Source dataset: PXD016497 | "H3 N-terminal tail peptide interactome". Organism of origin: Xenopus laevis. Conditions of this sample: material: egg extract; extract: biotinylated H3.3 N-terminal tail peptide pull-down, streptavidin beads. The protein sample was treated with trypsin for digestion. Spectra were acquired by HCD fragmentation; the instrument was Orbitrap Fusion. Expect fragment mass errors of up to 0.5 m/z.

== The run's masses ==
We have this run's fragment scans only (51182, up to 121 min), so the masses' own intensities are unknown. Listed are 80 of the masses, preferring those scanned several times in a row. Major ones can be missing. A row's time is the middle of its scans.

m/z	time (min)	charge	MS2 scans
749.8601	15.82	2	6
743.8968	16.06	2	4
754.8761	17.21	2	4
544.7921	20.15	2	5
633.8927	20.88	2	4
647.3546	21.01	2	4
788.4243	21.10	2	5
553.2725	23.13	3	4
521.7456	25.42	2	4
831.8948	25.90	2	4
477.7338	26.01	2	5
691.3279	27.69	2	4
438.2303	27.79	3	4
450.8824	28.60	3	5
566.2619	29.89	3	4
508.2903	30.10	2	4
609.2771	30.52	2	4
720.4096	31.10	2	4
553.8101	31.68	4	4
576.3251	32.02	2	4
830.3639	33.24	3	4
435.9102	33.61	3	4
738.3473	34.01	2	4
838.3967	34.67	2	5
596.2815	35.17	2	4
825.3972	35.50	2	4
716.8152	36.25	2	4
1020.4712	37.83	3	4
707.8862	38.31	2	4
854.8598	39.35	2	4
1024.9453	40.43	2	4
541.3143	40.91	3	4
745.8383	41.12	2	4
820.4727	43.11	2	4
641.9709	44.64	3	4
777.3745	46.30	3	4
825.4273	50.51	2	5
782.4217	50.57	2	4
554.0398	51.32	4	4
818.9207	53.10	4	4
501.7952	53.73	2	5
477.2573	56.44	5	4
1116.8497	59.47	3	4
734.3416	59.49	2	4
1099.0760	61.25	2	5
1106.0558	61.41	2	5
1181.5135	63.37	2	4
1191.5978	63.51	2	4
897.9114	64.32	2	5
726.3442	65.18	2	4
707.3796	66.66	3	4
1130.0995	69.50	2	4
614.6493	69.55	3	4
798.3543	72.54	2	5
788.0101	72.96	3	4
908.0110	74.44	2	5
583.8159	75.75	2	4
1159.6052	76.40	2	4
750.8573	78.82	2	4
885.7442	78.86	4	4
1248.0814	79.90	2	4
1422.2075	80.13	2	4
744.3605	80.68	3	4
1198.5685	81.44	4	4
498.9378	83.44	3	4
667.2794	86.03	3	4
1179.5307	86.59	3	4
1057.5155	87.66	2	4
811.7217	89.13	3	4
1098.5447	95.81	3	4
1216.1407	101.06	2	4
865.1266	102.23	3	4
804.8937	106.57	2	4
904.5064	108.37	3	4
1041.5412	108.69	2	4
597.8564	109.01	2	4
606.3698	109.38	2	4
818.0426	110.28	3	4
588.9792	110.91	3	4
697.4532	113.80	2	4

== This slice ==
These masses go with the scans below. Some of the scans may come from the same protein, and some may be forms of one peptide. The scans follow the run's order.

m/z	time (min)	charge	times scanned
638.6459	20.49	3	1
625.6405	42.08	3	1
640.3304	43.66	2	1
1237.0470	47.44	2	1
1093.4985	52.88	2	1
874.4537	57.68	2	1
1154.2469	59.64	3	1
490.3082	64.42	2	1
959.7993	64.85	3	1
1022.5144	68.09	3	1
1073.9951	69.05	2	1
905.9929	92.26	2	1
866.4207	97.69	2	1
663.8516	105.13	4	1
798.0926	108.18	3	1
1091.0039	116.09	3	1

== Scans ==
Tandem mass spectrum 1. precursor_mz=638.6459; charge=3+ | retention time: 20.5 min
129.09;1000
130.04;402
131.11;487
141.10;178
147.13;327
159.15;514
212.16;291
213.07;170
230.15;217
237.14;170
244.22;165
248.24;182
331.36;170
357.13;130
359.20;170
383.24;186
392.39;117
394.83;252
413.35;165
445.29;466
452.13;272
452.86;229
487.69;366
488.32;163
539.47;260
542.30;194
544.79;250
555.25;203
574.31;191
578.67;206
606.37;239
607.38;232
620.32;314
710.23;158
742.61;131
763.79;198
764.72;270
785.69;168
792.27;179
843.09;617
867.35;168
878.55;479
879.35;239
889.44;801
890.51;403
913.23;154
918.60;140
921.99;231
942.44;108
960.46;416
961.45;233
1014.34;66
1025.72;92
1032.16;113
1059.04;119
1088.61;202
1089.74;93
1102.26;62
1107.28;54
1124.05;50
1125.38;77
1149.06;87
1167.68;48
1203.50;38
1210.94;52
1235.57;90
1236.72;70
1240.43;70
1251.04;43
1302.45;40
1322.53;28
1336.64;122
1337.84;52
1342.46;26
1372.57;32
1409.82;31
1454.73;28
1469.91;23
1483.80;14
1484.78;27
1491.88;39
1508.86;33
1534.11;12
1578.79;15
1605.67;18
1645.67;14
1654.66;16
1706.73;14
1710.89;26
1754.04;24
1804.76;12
Leading candidate: ASASNFTFKAPATNEETK
Confidence: near certain
Labelled peaks: 129.09 (y1-H2O) | 889.44 (y8) | 843.09 (y15²⁺) | 159.15 (b2) | 131.11 (a2) | 878.55 (y16²⁺) | 445.29 (y8²⁺) | 960.46 (y9) | 890.51 (y8+i) | 147.13 (y1) | 620.32 (y5) | 212.16 (b3-H2O) | 544.79 (y10²⁺) | 961.45 (y9+i) | 921.99 (y17²⁺) | 230.15 (b3) | 1088.61 (y10) | 248.24 (y2) | 792.27 (y7) | 141.10 (b2-H2O) | 359.20 (y3-H2O) | 488.32 (y4-H2O) | 742.61 (y13²⁺) | 1336.64 (y12) | 942.44 (y9-H2O) | 1089.74 (y10+i) | 1235.57 (y11) | 1236.72 (y11+i) | 1483.80 (y13)

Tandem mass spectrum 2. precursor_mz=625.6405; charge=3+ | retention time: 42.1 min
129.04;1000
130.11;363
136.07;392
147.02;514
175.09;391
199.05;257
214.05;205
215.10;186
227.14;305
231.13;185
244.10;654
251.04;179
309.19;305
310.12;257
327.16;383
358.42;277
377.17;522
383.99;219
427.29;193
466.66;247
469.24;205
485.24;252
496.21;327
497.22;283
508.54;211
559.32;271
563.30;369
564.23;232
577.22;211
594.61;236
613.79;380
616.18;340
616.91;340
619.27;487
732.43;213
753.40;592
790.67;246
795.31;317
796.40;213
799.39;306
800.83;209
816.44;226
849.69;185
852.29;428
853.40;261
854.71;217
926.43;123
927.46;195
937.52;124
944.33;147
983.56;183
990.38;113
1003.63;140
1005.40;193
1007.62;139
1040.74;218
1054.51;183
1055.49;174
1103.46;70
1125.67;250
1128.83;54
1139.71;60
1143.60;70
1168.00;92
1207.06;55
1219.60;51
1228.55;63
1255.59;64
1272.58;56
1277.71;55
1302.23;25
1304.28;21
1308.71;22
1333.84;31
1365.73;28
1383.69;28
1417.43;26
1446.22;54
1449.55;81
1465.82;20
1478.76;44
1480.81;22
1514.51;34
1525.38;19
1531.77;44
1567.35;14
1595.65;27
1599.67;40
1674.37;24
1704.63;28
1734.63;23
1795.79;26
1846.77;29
Leading candidate: QSQDYQAAMVHDGLAIK
Confidence: near certain
Labelled peaks: 129.04 (y1-H2O) | 753.40 (y7) | 377.17 (y7²⁺) | 147.02 (y1) | 852.29 (y8) | 136.07 (imm(Y)) | 563.30 (y11²⁺) | 616.18 (y6) | 799.39 (b15-H2O²⁺) | 853.40 (y8+i) | 199.05 (b2-NH3) | 1125.67 (y11) | 1054.51 (y10) | 983.56 (y9) | 251.04 (y5²⁺) | 1531.77 (y14)

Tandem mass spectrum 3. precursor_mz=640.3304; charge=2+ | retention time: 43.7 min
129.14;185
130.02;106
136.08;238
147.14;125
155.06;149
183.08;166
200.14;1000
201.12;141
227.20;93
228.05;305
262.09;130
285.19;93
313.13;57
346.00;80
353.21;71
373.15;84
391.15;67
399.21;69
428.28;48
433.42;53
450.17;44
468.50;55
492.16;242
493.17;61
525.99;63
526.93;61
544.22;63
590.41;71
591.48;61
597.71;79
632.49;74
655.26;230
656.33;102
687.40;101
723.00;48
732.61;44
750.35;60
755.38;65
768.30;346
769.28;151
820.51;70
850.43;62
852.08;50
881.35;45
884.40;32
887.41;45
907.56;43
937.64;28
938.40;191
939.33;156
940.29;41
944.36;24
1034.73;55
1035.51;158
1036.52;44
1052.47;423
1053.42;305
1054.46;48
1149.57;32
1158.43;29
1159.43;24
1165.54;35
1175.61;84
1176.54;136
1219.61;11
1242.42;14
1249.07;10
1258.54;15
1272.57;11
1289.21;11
Leading candidate: NLNGILYTEDK
Confidence: near certain
Labelled peaks: 200.14 (a2) | 1052.47 (y9) | 768.30 (y6) | 228.05 (b2) | 1053.42 (y9+i) | 492.16 (y4) | 136.08 (imm(Y)) | 655.26 (y5) | 938.40 (y8) | 129.14 (y1-H2O) | 1035.51 (y9-NH3) | 769.28 (y6+i) | 262.09 (y2) | 147.14 (y1) | 656.33 (y5+i) | 373.15 (y3-H2O) | 399.21 (b4) | 391.15 (y3) | 493.17 (y4+i) | 750.35 (y6-H2O) | 881.35 (y7) | 1036.52 (y9-NH3+i) | 1165.54 (y10)

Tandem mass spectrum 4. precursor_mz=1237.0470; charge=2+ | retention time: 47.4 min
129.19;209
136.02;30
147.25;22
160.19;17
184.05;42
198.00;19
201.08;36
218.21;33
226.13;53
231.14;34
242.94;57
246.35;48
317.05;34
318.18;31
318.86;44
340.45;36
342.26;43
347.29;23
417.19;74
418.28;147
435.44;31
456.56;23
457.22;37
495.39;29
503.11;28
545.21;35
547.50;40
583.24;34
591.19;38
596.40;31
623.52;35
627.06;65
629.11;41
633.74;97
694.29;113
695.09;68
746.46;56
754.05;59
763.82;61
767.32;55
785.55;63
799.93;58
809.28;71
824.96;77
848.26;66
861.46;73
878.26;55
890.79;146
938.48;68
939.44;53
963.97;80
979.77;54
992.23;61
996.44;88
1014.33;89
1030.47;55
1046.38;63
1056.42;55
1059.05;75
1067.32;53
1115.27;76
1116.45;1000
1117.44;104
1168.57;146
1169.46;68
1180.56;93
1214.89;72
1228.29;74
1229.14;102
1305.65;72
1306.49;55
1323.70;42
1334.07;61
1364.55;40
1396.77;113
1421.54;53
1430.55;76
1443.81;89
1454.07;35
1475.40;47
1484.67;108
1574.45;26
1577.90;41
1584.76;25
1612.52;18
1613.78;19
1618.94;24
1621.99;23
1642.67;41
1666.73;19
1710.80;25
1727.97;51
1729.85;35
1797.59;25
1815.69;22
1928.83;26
Leading candidate: NKPGYVSDESDIDDEDFETAVK
Confidence: near certain
Labelled peaks: 1116.45 (y20²⁺) | 129.19 (y1-H2O) | 418.28 (y4) | 890.79 (b16²⁺) | 1168.57 (y10) | 1396.77 (y12) | 694.29 (y6) | 963.97 (b17²⁺) | 861.46 (b8) | 1305.65 (b12) | 938.48 (y8) | 1169.46 (y10+i) | 746.46 (b7) | 1306.49 (b12+i) | 226.13 (b2-NH3) | 246.35 (y2) | 547.50 (y5) | 136.02 (imm(Y)) | 1710.80 (y15-NH3) | 147.25 (y1)

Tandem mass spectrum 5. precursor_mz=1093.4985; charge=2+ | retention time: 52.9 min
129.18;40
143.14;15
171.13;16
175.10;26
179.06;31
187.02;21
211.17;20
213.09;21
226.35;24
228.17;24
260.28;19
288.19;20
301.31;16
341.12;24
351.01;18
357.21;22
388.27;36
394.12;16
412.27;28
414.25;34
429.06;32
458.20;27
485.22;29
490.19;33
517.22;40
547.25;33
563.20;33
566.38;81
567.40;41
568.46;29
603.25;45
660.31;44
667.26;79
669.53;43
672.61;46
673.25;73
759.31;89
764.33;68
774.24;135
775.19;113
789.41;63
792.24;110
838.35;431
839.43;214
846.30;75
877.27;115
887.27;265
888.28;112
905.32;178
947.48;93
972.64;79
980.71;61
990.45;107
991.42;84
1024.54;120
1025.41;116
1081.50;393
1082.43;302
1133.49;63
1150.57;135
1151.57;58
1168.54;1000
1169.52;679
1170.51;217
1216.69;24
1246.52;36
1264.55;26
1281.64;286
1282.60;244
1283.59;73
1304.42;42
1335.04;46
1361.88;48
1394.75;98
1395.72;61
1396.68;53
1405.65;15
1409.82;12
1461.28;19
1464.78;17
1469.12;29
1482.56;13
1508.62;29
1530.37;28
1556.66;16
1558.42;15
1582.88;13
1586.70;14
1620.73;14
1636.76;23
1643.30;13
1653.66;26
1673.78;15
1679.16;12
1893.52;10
Leading candidate: QMGAERETDLQHEDNKER
Confidence: near certain
Labelled peaks: 1168.54 (y9) | 1169.52 (y9+i) | 774.24 (a7) | 1150.57 (y9-H2O) | 990.45 (a9) | 566.38 (b10²⁺) | 673.25 (b6) | 517.22 (b5) | 388.27 (b4) | 414.25 (y3-H2O) | 1508.62 (b13-NH3) | 175.10 (y1)

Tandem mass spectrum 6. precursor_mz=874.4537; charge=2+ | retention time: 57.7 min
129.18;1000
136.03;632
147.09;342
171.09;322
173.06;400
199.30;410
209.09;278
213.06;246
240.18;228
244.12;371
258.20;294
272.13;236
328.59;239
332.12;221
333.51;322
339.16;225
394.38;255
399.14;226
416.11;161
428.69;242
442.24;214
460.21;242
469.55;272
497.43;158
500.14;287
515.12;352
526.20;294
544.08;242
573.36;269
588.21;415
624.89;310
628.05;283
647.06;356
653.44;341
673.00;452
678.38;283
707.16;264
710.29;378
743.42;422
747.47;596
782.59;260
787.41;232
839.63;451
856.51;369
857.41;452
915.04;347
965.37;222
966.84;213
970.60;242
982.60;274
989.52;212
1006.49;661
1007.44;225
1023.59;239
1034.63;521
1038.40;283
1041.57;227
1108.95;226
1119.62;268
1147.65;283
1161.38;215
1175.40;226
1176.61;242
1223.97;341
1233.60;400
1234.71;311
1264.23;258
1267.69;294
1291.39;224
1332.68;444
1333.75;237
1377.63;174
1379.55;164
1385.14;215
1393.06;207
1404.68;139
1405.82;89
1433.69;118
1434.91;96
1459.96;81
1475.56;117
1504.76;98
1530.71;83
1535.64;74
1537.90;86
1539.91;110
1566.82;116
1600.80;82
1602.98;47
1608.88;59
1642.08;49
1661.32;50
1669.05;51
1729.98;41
Leading candidate: GVTSAVNLMQSSLQQGK
Confidence: near certain
Labelled peaks: 129.18 (a2 or y1-H2O) | 1006.49 (y9) | 747.47 (y7) | 1332.68 (y12) | 1233.60 (y11) | 515.12 (b6) | 147.09 (y1) | 1234.71 (y11+i) | 258.20 (b3) | 573.36 (y5) | 1119.62 (y10) | 460.21 (y4) | 1333.75 (y12+i) | 240.18 (b3-H2O) | 1007.44 (y9+i) | 332.12 (y3) | 442.24 (y4-H2O) | 416.11 (b5)

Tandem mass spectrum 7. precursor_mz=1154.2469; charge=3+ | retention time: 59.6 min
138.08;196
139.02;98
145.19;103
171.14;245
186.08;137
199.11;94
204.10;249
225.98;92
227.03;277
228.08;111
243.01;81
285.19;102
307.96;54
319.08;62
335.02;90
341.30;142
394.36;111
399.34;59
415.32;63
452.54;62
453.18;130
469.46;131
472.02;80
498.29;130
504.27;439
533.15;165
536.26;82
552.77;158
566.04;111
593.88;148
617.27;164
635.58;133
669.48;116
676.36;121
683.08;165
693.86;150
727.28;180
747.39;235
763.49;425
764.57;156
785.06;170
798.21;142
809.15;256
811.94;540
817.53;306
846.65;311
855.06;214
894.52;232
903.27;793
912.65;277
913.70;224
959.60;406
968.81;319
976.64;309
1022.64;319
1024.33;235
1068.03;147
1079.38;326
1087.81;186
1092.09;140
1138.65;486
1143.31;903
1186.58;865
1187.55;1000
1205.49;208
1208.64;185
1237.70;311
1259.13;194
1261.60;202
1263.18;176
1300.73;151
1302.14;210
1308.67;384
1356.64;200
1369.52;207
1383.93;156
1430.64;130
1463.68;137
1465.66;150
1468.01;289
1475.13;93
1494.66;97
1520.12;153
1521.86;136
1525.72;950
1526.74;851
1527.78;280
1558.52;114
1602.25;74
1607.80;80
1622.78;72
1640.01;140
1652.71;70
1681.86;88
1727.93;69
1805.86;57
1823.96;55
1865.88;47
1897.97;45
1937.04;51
Leading candidate: AVLGNKEHQSEN[Deamidated]GQEISLPELPSGQTVIGQDGK
Confidence: likely
Other contenders: AVLGN[Deamidated]KEHQSENGQEISLPELPSGQTVIGQDGK (long shot); AVLGNKEHQ[Deamidated]SENGQEISLPELPSGQTVIGQDGK (long shot)
The fragments leave the site open.
Labelled peaks for the leading candidate: 1525.72 (y15) | 1186.58 (y12) | 1526.74 (y15+i) | 811.94 (b15²⁺) | 504.27 (y5) | 763.49 (y15²⁺) | 959.60 (b18-H2O²⁺ or b9-H2O) | 1308.67 (b12) | 968.81 (b18²⁺) | 817.53 (y8) | 204.10 (y2) | 171.14 (b2) | 747.39 (b14²⁺) | 617.27 (y6) | 1465.66 (a14) | 593.88 (y12²⁺) | 1068.03 (y21-H2O²⁺) | 341.30 (b4) | 186.08 (y2-H2O) | 1430.64 (y27-H2O²⁺) | 1622.78 (b15) | 319.08 (y3) | 1805.86 (b17-NH3)

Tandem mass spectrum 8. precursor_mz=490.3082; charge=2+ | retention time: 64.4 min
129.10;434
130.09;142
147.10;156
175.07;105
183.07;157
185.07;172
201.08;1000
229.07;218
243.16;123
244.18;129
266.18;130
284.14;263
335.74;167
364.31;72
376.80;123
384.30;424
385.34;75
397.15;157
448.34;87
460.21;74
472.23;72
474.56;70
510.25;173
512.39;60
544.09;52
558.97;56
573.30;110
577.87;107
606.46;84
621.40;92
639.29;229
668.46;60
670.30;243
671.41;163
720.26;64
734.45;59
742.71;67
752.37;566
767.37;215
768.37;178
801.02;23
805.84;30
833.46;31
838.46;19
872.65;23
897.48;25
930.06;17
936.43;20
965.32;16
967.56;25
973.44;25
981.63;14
Leading candidate: no peptide assigned

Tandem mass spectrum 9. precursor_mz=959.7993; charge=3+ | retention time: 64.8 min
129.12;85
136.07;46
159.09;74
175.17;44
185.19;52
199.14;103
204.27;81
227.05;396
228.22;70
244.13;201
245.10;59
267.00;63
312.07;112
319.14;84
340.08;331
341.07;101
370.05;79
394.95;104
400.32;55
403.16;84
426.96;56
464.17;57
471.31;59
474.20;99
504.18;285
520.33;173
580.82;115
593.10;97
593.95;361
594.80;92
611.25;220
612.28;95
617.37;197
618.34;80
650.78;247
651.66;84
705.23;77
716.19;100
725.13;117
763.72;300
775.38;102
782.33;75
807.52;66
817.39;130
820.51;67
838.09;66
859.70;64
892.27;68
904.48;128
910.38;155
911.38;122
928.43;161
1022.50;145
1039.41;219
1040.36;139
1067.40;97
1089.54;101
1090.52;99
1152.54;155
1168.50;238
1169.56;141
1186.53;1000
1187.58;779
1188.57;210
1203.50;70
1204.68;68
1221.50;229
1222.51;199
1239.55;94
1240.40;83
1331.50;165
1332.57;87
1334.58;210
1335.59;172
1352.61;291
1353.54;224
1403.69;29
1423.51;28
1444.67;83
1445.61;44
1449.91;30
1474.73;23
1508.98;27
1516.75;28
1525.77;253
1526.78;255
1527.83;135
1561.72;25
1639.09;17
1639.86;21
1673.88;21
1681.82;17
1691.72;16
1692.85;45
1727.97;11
Leading candidate: EHQSENGQEISLPELPSGQTVIGQDGK
Confidence: near certain
Labelled peaks: 1186.53 (y12) | 593.95 (y12²⁺) | 763.72 (y15²⁺) | 1352.61 (b12) | 504.18 (y5) | 1526.78 (y15+i) | 1525.77 (y15) | 650.78 (y13²⁺) | 1168.50 (y12-H2O) | 1221.50 (b11-H2O) | 1353.54 (b12+i) | 611.25 (b5) | 1039.41 (b9) | 1334.58 (b12-H2O) | 617.37 (y6) | 520.33 (b9²⁺) | 928.43 (y9-NH3) | 910.38 (b8) | 1152.54 (b10) | 1040.36 (b9+i) | 817.39 (y8) | 1089.54 (y11) | 612.28 (b5+i) | 1239.55 (b11) | 129.12 (y1-H2O) | 319.14 (y3) | 1240.40 (b11+i) | 204.27 (y2) | 618.34 (y6+i) | 782.33 (b7) | 892.27 (b8-H2O) | 267.00 (b2) | 464.17 (b4-H2O) | 1561.72 (b14-NH3) | 1691.72 (b15)

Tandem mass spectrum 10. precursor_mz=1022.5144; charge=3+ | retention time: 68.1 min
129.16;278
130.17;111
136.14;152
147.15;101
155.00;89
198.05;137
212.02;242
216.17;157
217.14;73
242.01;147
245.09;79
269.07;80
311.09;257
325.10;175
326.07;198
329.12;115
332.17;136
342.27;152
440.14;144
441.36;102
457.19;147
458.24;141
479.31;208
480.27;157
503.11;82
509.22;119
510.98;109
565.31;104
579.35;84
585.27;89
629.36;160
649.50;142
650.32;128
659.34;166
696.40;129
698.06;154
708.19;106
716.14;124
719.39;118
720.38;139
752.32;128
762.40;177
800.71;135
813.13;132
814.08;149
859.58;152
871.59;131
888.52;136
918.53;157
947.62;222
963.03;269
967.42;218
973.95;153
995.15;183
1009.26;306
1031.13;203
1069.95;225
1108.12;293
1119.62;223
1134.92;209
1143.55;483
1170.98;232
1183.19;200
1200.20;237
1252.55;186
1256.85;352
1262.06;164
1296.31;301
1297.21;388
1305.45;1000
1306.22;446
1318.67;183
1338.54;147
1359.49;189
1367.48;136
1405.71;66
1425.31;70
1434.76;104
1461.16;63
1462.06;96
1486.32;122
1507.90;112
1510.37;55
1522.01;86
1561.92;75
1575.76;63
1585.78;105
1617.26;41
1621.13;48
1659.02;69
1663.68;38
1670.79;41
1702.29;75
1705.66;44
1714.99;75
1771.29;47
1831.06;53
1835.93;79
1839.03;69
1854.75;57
Leading candidate: AGISQPNIASSGFTNNTSAQGDNLAAVFGKK
Confidence: near certain
Labelled peaks: 1305.45 (y26²⁺) | 1143.55 (y23²⁺) | 1256.85 (y25²⁺) | 1296.31 (y26-H2O²⁺) | 129.16 (b2 or y1-H2O) | 1119.62 (y11) | 947.62 (y9) | 479.31 (y4) | 1318.67 (y13) | 918.53 (y18²⁺) | 973.95 (b20²⁺) | 242.01 (b3) | 457.19 (b5) | 440.14 (b5-NH3) | 649.50 (y6) | 720.38 (y7) | 332.17 (y3) | 329.12 (b4) | 147.15 (y1) | 579.35 (y17³⁺) | 503.11 (y15³⁺) | 1835.93 (y18) | 1405.71 (y14)

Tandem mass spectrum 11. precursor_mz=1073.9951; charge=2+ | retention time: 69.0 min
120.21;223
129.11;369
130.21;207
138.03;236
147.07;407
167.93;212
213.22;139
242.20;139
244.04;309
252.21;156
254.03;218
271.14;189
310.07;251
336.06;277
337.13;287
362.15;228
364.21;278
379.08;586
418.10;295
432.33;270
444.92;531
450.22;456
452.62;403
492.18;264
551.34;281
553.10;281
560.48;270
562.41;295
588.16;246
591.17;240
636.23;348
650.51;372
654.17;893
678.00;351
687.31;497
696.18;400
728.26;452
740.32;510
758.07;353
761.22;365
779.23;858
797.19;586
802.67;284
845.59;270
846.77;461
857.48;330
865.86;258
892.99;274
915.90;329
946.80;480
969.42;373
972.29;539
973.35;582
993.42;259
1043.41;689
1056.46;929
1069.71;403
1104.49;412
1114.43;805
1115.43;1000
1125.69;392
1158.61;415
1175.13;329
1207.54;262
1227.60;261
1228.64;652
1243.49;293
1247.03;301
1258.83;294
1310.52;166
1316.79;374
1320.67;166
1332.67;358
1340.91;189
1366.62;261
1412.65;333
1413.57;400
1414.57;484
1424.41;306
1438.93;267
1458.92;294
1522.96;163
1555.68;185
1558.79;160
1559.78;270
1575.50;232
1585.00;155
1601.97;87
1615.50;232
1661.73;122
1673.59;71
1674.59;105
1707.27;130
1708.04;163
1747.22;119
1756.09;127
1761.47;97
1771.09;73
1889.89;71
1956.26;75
Leading candidate: GNSSQNFGQLAAGFNSDFSAK
Confidence: near certain
Labelled peaks: 654.17 (y6) | 1114.43 (y11) | 1043.41 (y10) | 972.29 (y9) | 1104.49 (b11) | 147.07 (y1) | 129.11 (y1-H2O) | 1412.65 (y14) | 1559.78 (y15) | 1227.60 (y12) | 588.16 (b6) | 120.21 (imm(F)) | 1673.59 (y16)

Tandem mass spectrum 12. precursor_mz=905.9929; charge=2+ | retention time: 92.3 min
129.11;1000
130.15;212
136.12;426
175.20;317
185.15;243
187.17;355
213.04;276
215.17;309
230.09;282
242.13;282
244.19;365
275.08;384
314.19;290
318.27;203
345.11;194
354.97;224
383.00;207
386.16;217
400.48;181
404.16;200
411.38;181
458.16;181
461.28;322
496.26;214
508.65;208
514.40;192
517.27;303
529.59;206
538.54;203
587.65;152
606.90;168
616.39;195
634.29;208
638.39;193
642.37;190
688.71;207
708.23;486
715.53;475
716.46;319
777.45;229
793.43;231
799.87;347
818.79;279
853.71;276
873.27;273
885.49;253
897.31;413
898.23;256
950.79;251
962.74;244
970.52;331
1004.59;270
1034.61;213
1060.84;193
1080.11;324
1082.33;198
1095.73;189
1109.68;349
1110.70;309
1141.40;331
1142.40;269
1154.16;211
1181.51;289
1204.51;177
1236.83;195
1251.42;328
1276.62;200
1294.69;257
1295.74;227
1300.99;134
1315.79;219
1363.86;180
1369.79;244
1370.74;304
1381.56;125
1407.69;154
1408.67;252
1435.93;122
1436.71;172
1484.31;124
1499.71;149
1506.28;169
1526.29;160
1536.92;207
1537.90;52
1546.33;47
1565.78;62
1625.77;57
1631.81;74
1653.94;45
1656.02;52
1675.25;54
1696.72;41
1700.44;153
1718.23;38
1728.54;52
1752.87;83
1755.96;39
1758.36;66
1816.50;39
Leading candidate: [Acetyl]-AVTQEHVLNFLLEQK
Confidence: very likely
Labelled peaks: 129.11 (y1-H2O) | 708.23 (b6) | 897.31 (p-H2O²⁺) | 275.08 (y2) | 799.87 (y13²⁺) | 517.27 (y4) | 314.19 (b3) | 1181.51 (b10) | 213.04 (b2) | 1004.59 (y8) | 1294.69 (b11) | 1369.79 (y11) | 185.15 (a2) | 777.45 (y6) | 1295.74 (b11+i) | 386.16 (y3-H2O) | 404.16 (y3) | 1276.62 (b11-H2O) | 1407.69 (b12)

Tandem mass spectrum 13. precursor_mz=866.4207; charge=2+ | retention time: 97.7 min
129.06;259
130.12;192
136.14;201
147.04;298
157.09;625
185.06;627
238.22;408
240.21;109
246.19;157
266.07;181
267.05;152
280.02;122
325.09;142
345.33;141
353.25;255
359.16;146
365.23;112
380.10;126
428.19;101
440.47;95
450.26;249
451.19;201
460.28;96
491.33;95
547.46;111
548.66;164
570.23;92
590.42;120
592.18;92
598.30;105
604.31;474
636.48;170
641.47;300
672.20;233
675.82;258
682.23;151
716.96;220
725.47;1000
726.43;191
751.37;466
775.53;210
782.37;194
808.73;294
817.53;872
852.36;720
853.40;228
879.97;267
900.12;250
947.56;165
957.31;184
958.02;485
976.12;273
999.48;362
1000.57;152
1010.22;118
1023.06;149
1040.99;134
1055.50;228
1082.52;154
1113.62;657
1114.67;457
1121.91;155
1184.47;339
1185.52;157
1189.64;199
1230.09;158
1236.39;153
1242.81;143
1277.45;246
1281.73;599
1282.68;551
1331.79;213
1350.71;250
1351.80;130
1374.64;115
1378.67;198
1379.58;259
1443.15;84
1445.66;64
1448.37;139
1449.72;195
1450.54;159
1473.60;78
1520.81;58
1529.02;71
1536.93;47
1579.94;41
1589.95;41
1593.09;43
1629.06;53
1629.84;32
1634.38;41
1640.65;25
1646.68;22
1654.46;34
Leading candidate: ALVS[Phospho]PANFTFGSDVVK
Confidence: near certain
Labelled peaks: 817.53 (p-H3PO4²⁺) | 852.36 (y8) | 1113.62 (y10) | 185.06 (b2) | 157.09 (a2) | 1281.73 (y12) | 1282.68 (y12+i) | 604.31 (y6) | 751.37 (y7) | 1114.67 (y10+i) | 999.48 (y9) | 1184.47 (y11) | 641.47 (y12²⁺) | 147.04 (y1) | 129.06 (y1-H2O) | 675.82 (y13-H3PO4²⁺) | 353.25 (b4-H3PO4) | 1350.71 (y13-H3PO4) | 450.26 (b5-H3PO4) | 853.40 (y8+i) | 451.19 (b4) | 1449.72 (y14-H3PO4) | 782.37 (b8-H3PO4) | 266.07 (b3-H2O) | 1450.54 (y14-H3PO4+i) | 246.19 (y2) | 1000.57 (y9+i) | 345.33 (y3) | 1351.80 (y13-H3PO4+i) | 460.28 (y4)

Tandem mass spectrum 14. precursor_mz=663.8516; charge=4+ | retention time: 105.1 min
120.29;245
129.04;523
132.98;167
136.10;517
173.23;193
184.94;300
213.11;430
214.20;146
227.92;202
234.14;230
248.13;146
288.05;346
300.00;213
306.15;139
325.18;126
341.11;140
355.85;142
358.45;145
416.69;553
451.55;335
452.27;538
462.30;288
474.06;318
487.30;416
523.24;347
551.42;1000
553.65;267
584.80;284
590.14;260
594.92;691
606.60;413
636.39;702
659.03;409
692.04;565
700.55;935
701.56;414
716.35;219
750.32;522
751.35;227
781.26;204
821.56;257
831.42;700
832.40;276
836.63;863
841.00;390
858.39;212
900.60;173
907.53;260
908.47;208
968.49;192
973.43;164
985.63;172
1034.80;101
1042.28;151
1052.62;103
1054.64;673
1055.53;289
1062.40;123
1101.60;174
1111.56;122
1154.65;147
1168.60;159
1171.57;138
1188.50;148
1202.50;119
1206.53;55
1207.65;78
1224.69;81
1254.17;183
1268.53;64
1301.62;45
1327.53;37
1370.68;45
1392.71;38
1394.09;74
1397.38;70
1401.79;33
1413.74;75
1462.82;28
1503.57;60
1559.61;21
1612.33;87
Leading candidate: HGIHTAVDAAQSPDVVFASILAAFSK
Confidence: near certain
Labelled peaks: 551.42 (b11²⁺) | 700.55 (b14²⁺) | 836.63 (y8) | 636.39 (y6) | 831.42 (b8) | 594.92 (b12²⁺) | 1054.64 (y10) | 692.04 (b14-H2O²⁺) | 416.69 (b8²⁺) | 452.27 (y4) | 129.04 (y1-H2O) | 750.32 (b15²⁺) | 487.30 (b10²⁺) | 606.60 (b18³⁺) | 523.24 (y5) | 1055.53 (y10+i) | 832.40 (b8+i) | 907.53 (y9) | 234.14 (y2) | 716.35 (b7) | 1101.60 (b11) | 973.43 (b10) | 1188.50 (b12) | 1171.57 (b12-NH3) | 1268.53 (b13-NH3)

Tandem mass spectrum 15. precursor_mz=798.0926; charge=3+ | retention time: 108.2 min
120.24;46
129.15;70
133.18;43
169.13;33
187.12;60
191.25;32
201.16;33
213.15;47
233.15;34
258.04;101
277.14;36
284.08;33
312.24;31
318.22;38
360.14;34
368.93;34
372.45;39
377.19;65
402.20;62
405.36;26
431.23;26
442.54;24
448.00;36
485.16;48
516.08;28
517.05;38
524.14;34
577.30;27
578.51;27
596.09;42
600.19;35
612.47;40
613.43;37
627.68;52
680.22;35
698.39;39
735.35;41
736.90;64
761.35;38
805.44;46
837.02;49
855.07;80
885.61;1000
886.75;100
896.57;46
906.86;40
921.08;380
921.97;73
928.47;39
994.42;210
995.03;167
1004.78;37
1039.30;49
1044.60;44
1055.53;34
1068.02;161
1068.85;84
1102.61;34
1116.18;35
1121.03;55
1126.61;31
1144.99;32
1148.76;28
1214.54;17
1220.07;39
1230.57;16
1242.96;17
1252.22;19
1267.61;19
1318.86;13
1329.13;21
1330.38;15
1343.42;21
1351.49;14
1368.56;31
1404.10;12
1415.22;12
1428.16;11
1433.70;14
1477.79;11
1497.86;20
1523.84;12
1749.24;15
Leading candidate: SGLFFAPSLIQSVASQIEDARR
Confidence: very likely
Labelled peaks: 885.61 (y16²⁺) | 921.08 (y17²⁺) | 994.42 (y18²⁺) | 1068.02 (y19²⁺) | 258.04 (b3) | 736.90 (y13²⁺) | 402.20 (y3) | 837.02 (y15²⁺) | 120.24 (imm(F)) | 1126.61 (y10-H2O) | 405.36 (b4)

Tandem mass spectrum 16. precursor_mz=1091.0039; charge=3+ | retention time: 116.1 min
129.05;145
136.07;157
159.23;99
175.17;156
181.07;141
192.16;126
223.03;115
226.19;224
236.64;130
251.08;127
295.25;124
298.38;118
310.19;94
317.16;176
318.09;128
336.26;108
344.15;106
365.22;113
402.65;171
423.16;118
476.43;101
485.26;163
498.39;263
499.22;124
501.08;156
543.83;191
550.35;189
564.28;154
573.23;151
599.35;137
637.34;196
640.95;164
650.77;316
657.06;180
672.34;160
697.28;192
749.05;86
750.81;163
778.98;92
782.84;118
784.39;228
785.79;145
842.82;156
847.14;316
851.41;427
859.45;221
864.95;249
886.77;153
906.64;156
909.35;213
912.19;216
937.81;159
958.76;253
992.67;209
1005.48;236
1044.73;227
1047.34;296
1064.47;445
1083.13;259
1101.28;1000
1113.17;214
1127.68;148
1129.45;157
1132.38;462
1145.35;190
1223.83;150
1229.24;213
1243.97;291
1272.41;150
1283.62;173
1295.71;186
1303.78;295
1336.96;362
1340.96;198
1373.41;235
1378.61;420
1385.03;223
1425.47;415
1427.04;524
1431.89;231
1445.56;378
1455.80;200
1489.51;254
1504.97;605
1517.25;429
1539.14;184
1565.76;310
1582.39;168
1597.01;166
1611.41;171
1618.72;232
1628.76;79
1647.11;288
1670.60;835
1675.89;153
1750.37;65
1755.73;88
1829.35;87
Leading candidate: no confident match

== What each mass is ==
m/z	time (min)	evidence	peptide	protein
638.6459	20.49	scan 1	ASASNFTFKAPATNEETK	ranbp2.L
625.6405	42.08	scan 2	QSQDYQAAMVHDGLAIK	ncapg
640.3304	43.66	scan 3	NLNGILYTEDK	ranbp2.L
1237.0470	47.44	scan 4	NKPGYVSDESDIDDEDFETAVK	ranbp2.L
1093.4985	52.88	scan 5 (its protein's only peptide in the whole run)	QMGAERETDLQHEDNKER	Golgi integral membrane protein 4 (A0A974CY11) (rests on one peptide)
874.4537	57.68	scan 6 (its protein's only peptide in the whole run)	GVTSAVNLMQSSLQQGK	cog4.L (rests on one peptide)
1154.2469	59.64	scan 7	AVLGNKEHQSEN[Deamidated]GQEISLPELPSGQTVIGQDGK (site uncertain)	siva1.S
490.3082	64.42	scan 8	unknown	-
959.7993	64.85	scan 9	EHQSENGQEISLPELPSGQTVIGQDGK	siva1.S
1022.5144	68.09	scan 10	AGISQPNIASSGFTNNTSAQGDNLAAVFGKK	ranbp2.L
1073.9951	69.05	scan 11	GNSSQNFGQLAAGFNSDFSAK	a variant or close relative of ranbp2.L
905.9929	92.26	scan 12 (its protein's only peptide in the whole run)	[Acetyl]-AVTQEHVLNFLLEQK	sowaha.S (rests on one peptide)
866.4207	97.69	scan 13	ALVS[Phospho]PANFTFGSDVVK	ranbp2.L
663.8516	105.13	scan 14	HGIHTAVDAAQSPDVVFASILAAFSK	ak2
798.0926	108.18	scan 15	SGLFFAPSLIQSVASQIEDARR	tsc22d1.S
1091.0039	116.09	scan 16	unknown	-

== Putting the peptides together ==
- Scans 1, 3, 4, 10, 11 and 13: 6 peptides of Nuclear pore complex protein Nup153 (ranbp2.L, A0A8J1MB46) or of its close relatives.
- Scans 7 and 9: 2 peptides of Uncharacterized protein LOC100049128 isoform X1 (siva1.S, A0A8J1LMK9). These scans cover residues 52-84 of its 196 residues.